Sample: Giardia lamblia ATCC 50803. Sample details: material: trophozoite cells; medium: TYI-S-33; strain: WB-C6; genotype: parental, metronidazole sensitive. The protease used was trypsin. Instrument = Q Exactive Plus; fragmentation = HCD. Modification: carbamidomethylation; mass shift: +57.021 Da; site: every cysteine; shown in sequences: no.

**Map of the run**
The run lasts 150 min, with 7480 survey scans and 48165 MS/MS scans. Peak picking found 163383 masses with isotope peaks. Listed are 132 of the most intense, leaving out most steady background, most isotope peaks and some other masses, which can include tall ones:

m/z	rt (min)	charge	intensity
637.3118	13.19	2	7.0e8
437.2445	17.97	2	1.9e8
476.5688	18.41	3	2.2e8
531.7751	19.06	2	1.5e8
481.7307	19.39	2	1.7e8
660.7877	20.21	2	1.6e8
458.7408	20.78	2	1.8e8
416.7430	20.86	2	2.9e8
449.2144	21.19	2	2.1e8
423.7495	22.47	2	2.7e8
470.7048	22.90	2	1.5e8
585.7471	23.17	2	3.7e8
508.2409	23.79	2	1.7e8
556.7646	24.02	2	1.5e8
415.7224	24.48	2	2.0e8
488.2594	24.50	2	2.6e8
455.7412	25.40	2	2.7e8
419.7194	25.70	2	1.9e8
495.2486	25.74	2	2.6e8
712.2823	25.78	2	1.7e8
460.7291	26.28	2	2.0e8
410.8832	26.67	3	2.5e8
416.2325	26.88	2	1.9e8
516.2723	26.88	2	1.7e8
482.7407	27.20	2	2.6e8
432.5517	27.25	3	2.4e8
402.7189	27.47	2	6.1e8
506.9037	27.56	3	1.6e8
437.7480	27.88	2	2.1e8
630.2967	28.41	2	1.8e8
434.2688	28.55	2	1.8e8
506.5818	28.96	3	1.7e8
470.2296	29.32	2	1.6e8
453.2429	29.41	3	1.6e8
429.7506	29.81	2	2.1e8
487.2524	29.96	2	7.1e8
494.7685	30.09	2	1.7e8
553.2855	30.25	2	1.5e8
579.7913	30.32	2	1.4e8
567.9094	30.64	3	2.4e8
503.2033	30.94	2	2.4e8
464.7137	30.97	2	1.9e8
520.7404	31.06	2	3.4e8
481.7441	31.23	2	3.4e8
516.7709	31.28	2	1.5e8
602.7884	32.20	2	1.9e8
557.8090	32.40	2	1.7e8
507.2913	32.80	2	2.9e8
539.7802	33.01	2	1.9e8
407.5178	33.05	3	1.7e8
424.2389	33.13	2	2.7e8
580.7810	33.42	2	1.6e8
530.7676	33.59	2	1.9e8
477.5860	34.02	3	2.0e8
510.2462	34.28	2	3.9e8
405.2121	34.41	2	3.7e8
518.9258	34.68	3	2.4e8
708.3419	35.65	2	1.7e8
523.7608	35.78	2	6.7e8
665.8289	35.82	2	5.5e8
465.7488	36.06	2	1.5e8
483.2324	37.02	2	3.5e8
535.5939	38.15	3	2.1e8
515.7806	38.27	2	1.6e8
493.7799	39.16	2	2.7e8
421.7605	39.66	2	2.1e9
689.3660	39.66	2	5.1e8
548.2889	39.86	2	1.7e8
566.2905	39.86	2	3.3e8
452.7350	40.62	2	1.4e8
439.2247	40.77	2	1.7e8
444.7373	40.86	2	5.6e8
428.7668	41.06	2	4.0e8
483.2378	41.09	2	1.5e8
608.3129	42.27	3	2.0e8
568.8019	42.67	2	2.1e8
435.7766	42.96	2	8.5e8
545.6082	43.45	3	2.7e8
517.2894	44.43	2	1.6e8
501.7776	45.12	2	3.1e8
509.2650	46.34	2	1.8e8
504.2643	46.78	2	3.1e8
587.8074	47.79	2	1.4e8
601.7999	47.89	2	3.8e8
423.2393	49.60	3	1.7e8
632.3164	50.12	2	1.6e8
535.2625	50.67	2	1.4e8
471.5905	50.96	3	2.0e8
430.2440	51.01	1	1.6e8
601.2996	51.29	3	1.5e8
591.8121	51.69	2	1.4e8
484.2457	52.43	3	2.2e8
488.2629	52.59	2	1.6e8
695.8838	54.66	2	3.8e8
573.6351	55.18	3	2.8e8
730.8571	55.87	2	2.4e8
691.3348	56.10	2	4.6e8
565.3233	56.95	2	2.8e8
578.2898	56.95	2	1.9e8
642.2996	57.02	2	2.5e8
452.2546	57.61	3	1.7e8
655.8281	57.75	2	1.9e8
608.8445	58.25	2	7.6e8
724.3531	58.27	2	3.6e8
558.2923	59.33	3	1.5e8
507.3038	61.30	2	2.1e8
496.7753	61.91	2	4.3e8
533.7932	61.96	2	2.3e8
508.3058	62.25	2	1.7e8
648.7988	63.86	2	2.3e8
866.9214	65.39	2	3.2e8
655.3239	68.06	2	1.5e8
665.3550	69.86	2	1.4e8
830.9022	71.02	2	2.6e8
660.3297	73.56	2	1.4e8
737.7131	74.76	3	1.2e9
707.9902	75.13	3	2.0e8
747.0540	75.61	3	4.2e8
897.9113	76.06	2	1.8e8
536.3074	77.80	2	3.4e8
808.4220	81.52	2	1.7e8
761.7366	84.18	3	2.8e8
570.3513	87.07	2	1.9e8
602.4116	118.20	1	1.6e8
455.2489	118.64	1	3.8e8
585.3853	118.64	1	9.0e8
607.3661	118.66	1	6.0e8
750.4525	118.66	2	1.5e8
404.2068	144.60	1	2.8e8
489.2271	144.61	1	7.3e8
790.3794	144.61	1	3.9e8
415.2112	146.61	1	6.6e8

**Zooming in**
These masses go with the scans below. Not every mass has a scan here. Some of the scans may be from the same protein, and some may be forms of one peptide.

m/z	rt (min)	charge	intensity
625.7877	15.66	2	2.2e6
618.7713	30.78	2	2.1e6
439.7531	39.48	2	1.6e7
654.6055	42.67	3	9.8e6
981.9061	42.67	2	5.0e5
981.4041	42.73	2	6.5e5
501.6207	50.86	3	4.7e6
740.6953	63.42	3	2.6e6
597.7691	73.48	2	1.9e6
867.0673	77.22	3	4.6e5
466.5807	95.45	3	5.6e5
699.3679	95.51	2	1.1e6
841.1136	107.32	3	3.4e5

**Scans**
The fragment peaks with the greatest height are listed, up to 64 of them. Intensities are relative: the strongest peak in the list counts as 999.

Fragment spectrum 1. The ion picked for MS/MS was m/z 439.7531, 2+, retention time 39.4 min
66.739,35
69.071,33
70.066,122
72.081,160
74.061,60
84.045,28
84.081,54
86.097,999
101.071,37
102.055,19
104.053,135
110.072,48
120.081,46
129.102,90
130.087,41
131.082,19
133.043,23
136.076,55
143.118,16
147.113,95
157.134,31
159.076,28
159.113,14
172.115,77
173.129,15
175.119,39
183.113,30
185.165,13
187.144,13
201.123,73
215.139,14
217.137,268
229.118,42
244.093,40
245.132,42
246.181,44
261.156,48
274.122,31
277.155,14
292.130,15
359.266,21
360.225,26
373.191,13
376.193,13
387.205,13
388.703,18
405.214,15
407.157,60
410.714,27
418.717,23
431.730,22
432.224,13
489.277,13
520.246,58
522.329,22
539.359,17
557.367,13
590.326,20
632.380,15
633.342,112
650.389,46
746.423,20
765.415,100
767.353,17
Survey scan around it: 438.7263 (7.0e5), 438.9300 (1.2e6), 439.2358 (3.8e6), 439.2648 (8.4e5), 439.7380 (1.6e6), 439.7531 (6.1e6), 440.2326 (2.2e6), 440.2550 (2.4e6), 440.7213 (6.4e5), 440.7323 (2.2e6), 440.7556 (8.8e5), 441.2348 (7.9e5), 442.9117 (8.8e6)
Labelled peaks: y1 +K (147.113) | y2 +V (246.181) | y3 +I (359.266) | b2 +YI (277.155) | b3 +Q (405.214) | b4 +D (520.246) | y1-H2O (129.102) | y1-NH3 (130.087) | b3-H2O (387.205) | internal DI-CO (201.123) | internal DI (229.118) | internal QD (244.093) | immonium V (72.081) | immonium Q-NH3 (84.045) | immonium K-NH3 (84.081) | immonium L/I (86.097) | immonium Q (101.071) | immonium Y (136.076)
Plausible peptides:
1) YIQDIVK, probability 40%
2) other, probability 60%
From: Transducin (GL50803_009184, A8BEW0), if the peptide is right

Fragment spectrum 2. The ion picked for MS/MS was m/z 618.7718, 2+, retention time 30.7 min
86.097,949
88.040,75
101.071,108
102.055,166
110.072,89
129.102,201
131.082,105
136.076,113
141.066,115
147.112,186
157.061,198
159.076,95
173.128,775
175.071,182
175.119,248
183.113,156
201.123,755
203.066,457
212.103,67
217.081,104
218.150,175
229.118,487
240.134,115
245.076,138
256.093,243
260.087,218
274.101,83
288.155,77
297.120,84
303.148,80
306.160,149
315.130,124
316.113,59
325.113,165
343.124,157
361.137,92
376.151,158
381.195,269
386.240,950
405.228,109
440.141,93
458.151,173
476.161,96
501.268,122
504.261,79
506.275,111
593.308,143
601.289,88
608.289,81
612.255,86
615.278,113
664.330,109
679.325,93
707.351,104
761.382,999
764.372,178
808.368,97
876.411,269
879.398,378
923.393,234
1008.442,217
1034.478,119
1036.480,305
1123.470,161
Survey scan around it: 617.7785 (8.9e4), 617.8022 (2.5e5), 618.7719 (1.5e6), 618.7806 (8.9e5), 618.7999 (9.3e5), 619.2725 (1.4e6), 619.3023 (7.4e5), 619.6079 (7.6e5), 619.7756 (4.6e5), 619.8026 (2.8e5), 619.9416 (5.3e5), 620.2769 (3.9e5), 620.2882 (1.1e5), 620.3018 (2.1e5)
Labelled peaks: y1 +K (147.112) | y2 +A (218.150) | y4 +PA (386.240) | y5 +D (501.268) | y6 +Y (664.330) | y7 +P (761.382) | y7++ (381.195) | y8 +D (876.411) | y10 +GT (1034.478) | b2 +SD (203.066) | b3 +G (260.087) | b4 +T (361.137) | b5 +D (476.161) | y1-H2O (129.102) | y2-NH3 (201.123) | b4-H2O (343.124) | b5-H2O (458.151) | a2 (175.071) | internal GT-CO (131.082) | internal GT-H2O (141.066) | internal GT (159.076) | internal TD (217.081) | internal PAA (240.134) | internal DGT-H2O (256.093) | internal DGT (274.101) | internal DPY (376.151) | internal PYDPAA (615.278) | immonium D (88.040) | immonium Y (136.076)
Plausible peptides:
1) SDGTDPYDPAAK, probability 99%
From: Uncharacterized protein (GL50803_004590, A8BRM7)
Probable co-eluting peptide: TVIDEASSTDAK [z=2] - y6 (608.289) | y7 (679.325) | y8 (808.368) | y9 (923.393) | y10 (1036.480)

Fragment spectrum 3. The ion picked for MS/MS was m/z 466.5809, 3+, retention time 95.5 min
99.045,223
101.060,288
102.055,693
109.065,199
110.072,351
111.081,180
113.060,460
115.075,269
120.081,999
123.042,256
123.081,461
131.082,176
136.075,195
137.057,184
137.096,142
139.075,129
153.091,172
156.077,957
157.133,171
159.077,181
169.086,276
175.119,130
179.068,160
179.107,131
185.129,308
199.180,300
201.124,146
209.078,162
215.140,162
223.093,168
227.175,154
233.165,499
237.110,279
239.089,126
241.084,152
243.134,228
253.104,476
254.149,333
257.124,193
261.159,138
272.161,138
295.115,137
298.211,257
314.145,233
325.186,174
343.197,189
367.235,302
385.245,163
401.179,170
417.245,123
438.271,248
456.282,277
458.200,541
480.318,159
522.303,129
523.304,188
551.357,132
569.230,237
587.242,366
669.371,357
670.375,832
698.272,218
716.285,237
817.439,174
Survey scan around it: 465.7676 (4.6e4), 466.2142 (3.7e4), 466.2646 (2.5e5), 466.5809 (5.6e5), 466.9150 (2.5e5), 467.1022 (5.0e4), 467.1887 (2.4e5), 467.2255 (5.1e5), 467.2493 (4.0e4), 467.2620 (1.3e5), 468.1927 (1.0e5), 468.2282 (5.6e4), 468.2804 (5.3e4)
Labelled peaks: y1 +H (156.077) | y2 +T (257.124) | y3 +G (314.145) | y4 +S (401.179) | y5 +G (458.200) | y6 +E (587.242) | y7 +E (716.285) | b2 +AS (159.077) | b3 +I (272.161) | b4 +I (385.245) | b5 +A (456.282) | y6-H2O (569.230) | y7-H2O (698.272) | b3-H2O (254.149) | b4-H2O (367.235) | b5-H2O (438.271) | b6-H2O (551.357) | a2 (131.082) | internal IIA (298.211) | immonium E (102.055) | immonium H (110.072)
Plausible peptides:
1) ASIIALLEEGSGTH, probability 99%
From: Ankyrin repeat protein 1 (GL50803_00103807, A8B619)

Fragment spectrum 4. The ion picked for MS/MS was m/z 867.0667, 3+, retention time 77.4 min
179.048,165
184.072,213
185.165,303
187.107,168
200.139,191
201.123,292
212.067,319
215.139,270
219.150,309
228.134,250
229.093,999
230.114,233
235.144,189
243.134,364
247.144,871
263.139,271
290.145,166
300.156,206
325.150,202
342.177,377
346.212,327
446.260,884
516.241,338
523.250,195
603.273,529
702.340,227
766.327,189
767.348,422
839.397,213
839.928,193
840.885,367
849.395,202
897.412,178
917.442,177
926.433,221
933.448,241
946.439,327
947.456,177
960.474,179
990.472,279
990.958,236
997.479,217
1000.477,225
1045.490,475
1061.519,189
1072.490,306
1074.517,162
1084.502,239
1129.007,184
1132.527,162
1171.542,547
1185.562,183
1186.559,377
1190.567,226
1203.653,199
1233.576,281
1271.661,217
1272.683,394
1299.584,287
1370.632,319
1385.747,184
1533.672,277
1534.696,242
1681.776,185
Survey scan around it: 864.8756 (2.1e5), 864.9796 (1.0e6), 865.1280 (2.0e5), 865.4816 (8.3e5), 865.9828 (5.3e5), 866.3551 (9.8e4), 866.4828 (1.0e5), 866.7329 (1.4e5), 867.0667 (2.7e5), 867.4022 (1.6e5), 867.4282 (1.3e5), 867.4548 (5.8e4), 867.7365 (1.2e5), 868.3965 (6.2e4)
Labelled peaks: y2 +DR (290.145) | y4 +PE (516.241) | y5 +S (603.273) | y6 +V (702.340) | y7 +H (839.397) | y8 +S (926.433) | y9 +A (997.479) | y10 +S (1084.502) | y11 +S (1171.542) | y13 +AQ (1370.632) | y14 +Y (1533.672) | y14++ (767.348) | y15++ +F (840.885) | y16++ +L (897.412) | y18++ +DA (990.472) | y20++ +NY (1129.007) | y21++ +L (1185.562) | b2 +NN (229.093) | b3 +L (342.177) | b11 (1299.584) | y22-H2O++ (1233.576) | b2-NH3 (212.067) | b3-NH3 (325.150) | internal DAL (300.156)
Plausible peptides:
1) NNLNYDALFYAQSSASHVSPEDR with an M+1 precursor, probability 99%
From: Ankyrin repeat protein 1 (GL50803_00103807, A8B619)

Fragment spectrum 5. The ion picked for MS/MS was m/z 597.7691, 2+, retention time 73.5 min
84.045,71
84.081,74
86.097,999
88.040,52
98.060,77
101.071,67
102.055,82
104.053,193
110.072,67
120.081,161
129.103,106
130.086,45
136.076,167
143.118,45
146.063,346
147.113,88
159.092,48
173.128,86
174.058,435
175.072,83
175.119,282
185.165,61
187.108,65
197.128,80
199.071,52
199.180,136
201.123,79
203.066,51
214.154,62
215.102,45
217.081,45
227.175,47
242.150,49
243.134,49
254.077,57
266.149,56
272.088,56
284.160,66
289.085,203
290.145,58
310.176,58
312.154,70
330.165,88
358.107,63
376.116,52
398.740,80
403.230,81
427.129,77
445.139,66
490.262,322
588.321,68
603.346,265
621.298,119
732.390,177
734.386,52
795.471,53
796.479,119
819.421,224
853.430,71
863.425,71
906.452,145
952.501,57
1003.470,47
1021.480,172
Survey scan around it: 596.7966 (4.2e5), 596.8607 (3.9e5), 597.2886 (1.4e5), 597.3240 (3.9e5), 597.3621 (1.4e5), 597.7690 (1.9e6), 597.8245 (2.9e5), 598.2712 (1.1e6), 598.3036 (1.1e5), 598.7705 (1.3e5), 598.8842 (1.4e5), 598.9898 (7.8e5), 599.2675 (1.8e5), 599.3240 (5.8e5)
Labelled peaks: y1 +R (175.119) | y2 +D (290.145) | y3 +L (403.230) | y4 +S (490.262) | y5 +L (603.346) | y6 +E (732.390) | y7 +S (819.421) | y8 +S (906.452) | y9 +D (1021.480) | b1 +[Acetyl]-M (174.058) | b2 +D (289.085) | b3 +S (376.116) | y9-H2O (1003.470) | b3-H2O (358.107) | b4-H2O (445.139) | a1 (146.063) | internal LS-CO (173.128) | internal SS (175.072) | internal SE-H2O (199.071) | internal LS (201.123) | internal DS (203.066) | internal SE (217.081) | internal EL (243.134) | internal SEL-H2O (312.154) | internal SEL (330.165) | immonium E-H2O (84.045) | immonium L/I (86.097) | immonium D (88.040) | immonium E (102.055) | immonium M (104.053)
Plausible peptides:
1) [Acetyl]-MDSSELSLDR, probability 99%
From: Uncharacterized protein (GL50803_004590, A8BRM7)

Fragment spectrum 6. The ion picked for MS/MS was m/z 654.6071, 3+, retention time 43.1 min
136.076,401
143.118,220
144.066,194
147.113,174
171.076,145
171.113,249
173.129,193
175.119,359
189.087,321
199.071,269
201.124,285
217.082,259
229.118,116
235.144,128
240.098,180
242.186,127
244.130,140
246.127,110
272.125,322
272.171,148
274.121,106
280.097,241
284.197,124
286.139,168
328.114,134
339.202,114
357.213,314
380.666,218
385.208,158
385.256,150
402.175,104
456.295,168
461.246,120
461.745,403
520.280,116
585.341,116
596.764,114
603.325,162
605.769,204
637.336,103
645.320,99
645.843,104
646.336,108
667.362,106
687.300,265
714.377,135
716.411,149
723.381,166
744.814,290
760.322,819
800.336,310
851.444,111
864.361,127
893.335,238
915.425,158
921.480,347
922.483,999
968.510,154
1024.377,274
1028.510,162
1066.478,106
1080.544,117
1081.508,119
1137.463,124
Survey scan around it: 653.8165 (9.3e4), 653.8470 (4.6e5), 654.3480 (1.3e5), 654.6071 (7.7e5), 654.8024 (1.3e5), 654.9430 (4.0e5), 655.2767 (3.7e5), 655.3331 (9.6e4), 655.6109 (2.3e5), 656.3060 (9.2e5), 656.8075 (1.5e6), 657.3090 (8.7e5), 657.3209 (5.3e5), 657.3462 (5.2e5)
Labelled peaks: y1 +R (175.119) | y3 +PI (385.256) | y4 +A (456.295) | y5 +E (585.341) | y6 +E (714.377) | y7 +H (851.444) | y9 +DD (1081.508) | y10++ +E (605.769) | y11++ +Y (687.300) | y12++ +D (744.814) | b2 +DT (217.082) | y10-H2O++ (596.764) | y13-NH3++ (800.336) | y14-H2O++ (864.361) | b2-H2O (199.071) | b3-H2O (328.114) | a2 (189.087) | immonium Y (136.076)
Plausible peptides:
1) DTEQDYEDDHEEAPIR, probability 99%
From: Uncharacterized protein (GL50803_004590, A8BRM7)

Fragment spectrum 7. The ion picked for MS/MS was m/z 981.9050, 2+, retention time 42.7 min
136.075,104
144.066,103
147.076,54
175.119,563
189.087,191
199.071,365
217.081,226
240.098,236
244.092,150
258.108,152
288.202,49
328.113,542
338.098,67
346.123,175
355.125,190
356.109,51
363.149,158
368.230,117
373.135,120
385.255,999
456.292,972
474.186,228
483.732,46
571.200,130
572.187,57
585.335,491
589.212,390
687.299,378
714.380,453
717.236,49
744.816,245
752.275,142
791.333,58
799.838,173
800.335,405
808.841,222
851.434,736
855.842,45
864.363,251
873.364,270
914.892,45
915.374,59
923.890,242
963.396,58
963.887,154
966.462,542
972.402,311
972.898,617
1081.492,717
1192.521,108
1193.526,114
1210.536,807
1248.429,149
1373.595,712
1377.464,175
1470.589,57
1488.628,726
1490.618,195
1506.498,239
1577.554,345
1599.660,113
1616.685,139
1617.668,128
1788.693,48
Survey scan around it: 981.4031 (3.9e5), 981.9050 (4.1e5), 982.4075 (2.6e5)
Labelled peaks: y1 +R (175.119) | y2 +I (288.202) | y3 +P (385.255) | y4 +A (456.292) | y5 +E (585.335) | y6 +E (714.380) | y7 +H (851.434) | y8 +D (966.462) | y8++ (483.732) | y9 +D (1081.492) | y10 +E (1210.536) | y11 +Y (1373.595) | y11++ (687.299) | y12 +D (1488.628) | y12++ (744.816) | y13 +Q (1616.685) | y13++ (808.841) | y14++ +E (873.364) | y15++ +T (923.890) | b2 +DT (217.081) | b3 +E (346.123) | b4 +Q (474.186) | b5 +D (589.212) | b6 +Y (752.275) | b10 (1248.429) | b11 +E (1377.464) | b12 +E (1506.498) | b13 +A (1577.554) | y3-NH3 (368.230) | y10-H2O (1192.521) | y13-NH3 (1599.660) | y13-H2O++ (799.838) | y13-NH3++ (800.335) | y14-H2O++ (864.363) | y15-H2O++ (914.892) | y15-NH3++ (915.374) | b2-H2O (199.071) | b3-H2O (328.113) | b5-H2O (571.200) | b5-NH3 (572.187) | a2 (189.087) | parent-H2O++ (972.402) | parent-NH3++ (972.898) | internal EQ-H2O (240.098) | internal QD (244.092) | internal EQ (258.108) | internal EQD-H2O (355.125) | internal EQD (373.135) | immonium Y (136.075) | y10-H2O 13C (1193.526)
Plausible peptides:
1) DTEQDYEDDHEEAPIR with an M+1 precursor, probability 99%
From: Uncharacterized protein (GL50803_004590, A8BRM7)

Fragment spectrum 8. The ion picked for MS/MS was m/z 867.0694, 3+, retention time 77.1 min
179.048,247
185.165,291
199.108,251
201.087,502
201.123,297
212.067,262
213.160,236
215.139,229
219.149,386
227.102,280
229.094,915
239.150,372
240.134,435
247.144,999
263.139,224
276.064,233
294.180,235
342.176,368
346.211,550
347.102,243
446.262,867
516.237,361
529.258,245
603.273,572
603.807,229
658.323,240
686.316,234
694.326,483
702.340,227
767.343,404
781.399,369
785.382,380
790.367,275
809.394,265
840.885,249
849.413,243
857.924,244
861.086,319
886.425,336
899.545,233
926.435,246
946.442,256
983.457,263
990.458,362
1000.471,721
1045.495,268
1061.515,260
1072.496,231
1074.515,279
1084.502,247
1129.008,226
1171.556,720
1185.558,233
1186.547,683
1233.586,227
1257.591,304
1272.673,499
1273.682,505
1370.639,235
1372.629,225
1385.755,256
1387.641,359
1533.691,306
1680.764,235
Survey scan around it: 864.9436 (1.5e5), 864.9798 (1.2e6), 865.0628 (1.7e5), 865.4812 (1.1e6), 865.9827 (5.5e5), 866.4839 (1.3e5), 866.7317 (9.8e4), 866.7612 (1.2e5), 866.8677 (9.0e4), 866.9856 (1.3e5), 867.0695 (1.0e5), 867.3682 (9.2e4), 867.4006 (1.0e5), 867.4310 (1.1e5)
Labelled peaks: y4 (516.237) | y5 +S (603.273) | y6 +V (702.340) | y8 +SH (926.435) | y10 +SA (1084.502) | y13 +AQS (1370.639) | y14 +Y (1533.691) | y14++ (767.343) | y15 +F (1680.764) | y15++ (840.885) | y18++ +DAL (990.458) | y20++ +NY (1129.008) | y21++ +L (1185.558) | b2 +NN (229.094) | b3 +L (342.176) | y22-H2O++ (1233.586) | b2-NH3 (212.067)
Plausible peptides:
1) NNLNYDALFYAQSSASHVSPEDR with an M+1 precursor, probability 99%
From: Ankyrin repeat protein 1 (GL50803_00103807, A8B619)

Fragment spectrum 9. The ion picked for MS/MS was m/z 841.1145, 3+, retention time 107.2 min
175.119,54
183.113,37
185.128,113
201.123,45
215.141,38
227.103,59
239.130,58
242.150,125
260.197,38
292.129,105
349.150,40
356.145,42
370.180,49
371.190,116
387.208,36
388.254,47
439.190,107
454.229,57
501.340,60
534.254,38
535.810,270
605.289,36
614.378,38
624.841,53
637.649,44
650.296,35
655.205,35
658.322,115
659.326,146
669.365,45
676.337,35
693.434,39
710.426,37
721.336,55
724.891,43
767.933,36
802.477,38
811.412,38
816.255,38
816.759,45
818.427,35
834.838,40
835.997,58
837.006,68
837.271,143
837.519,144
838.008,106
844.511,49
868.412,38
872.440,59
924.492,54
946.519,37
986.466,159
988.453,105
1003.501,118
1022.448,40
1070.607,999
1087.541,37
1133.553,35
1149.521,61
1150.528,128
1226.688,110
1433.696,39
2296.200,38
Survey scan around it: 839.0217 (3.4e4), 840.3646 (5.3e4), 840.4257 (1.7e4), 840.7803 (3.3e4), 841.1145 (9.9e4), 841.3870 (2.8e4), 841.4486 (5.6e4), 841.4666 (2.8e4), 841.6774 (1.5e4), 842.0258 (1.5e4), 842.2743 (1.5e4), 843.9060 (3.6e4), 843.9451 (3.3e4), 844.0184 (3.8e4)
Labelled peaks: y2 +LK (260.197) | y3 +Q (388.254) | y4 +L (501.340) | y7 +ETL (844.511) | y9 +PE (1070.607) | y9++ (535.810) | y11 +GV (1226.688) | b2 +IQ (242.150) | b3 +E (371.190) | b4 +Y (534.254) | b9 (1003.501) | y12-NH3++ (669.365) | b9-NH3 (986.466) | b13-NH3 (1433.696) | internal LA (185.128) | internal PE (227.103) | internal YQ (292.129) | internal GYQ (349.150) | internal PEE (356.145)
Plausible peptides:
1) IQEYLADLGYQGVPEETLLQLK with an M+1 precursor, probability 90%
From: Uncharacterized protein (GL50803_004590, A8BRM7)

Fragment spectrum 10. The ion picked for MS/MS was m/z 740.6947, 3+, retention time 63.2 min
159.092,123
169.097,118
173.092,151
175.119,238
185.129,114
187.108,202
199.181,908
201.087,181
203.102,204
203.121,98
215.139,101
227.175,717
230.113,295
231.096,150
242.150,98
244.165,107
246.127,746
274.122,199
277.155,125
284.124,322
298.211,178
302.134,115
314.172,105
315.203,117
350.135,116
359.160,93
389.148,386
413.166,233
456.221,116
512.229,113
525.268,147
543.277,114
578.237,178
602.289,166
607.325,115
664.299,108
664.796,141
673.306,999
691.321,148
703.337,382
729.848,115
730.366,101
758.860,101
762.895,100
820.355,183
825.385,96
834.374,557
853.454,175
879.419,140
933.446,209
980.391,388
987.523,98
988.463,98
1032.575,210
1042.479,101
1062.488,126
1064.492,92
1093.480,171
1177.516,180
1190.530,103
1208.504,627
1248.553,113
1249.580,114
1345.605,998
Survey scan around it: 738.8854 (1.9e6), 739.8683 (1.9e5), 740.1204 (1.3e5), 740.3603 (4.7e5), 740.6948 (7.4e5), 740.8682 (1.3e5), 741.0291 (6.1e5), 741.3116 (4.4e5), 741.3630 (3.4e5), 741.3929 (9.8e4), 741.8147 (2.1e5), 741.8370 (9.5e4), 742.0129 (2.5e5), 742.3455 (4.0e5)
Labelled peaks: no ion series assigned
Plausible peptides: unidentified

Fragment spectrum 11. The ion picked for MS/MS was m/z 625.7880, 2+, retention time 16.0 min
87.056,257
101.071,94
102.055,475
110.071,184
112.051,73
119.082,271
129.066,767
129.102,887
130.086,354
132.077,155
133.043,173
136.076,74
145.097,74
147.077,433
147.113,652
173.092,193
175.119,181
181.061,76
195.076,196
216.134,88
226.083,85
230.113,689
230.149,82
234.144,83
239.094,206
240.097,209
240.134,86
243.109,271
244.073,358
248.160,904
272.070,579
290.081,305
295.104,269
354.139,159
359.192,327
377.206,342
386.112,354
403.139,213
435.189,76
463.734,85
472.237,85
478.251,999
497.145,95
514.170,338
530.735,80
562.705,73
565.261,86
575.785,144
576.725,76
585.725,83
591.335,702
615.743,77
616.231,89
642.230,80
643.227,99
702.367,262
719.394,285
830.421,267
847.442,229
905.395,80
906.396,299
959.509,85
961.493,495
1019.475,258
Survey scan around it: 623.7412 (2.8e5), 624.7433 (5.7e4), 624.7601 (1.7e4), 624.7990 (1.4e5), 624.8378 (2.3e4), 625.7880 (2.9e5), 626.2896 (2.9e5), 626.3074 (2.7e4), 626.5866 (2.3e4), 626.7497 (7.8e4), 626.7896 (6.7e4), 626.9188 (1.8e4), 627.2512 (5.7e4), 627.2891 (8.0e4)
Labelled peaks: y1 +K (147.113) | y2 +T (248.160) | y3 +E (377.206) | y4 +T (478.251) | y5 +L (591.335) | y6 +Q (719.394) | y8 +NQ (961.493) | b2 +EC (290.081) | y1-H2O (129.102) | y1-NH3 (130.086) | y2-H2O (230.149) | y3-H2O (359.192) | y6-NH3 (702.367) | y7-NH3 (830.421) | b2-H2O (272.070) | b3-H2O (386.112) | b4-H2O (514.170) | b5-H2O (642.230) | a1 (102.055) | internal NQ (243.109) | internal CNQ (403.139) | internal QLTE (472.237) | immonium N (87.056) | immonium Q (101.071) | immonium C(cam) (133.043)
Plausible peptides:
1) ECNQQLTETK, probability 99%
From: Ankyrin repeat protein 1 (GL50803_00103807, A8B619)

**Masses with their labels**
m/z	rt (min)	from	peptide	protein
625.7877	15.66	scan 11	ECNQQLTETK	Ankyrin repeat protein 1 (A8B619)
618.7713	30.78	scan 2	SDGTDPYDPAAK	Uncharacterized protein (A8BRM7)
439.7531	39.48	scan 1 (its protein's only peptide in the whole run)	YIQDIVK (only a guess)	Transducin (A8BEW0), if the peptide is right (rests on one peptide)
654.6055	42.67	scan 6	DTEQDYEDDHEEAPIR	Uncharacterized protein (A8BRM7)
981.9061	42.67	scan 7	DTEQDYEDDHEEAPIR with an M+1 precursor	Uncharacterized protein (A8BRM7)
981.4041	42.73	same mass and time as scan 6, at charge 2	DTEQDYEDDHEEAPIR	Uncharacterized protein (A8BRM7)
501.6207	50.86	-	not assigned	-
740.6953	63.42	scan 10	not assigned	-
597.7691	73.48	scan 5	[Acetyl]-MDSSELSLDR	Uncharacterized protein (A8BRM7)
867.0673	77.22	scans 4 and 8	NNLNYDALFYAQSSASHVSPEDR with an M+1 precursor	Ankyrin repeat protein 1 (A8B619)
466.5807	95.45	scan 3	ASIIALLEEGSGTH	Ankyrin repeat protein 1 (A8B619)
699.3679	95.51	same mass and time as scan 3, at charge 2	ASIIALLEEGSGTH	Ankyrin repeat protein 1 (A8B619)
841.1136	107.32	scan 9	IQEYLADLGYQGVPEETLLQLK with an M+1 precursor	Uncharacterized protein (A8BRM7)

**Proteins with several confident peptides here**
- Scans 2, 5, 6, 7 and 9: 4 peptides of Uncharacterized protein (GL50803_004590, A8BRM7). These scans cover residues 1-32, 45-60 and 185-196 of its 264 residues.
- Scans 3, 4, 8 and 11: 3 peptides of Ankyrin repeat protein 1 (GL50803_00103807, A8B619). These scans cover residues 550-559 and 910-946 of its 946 residues.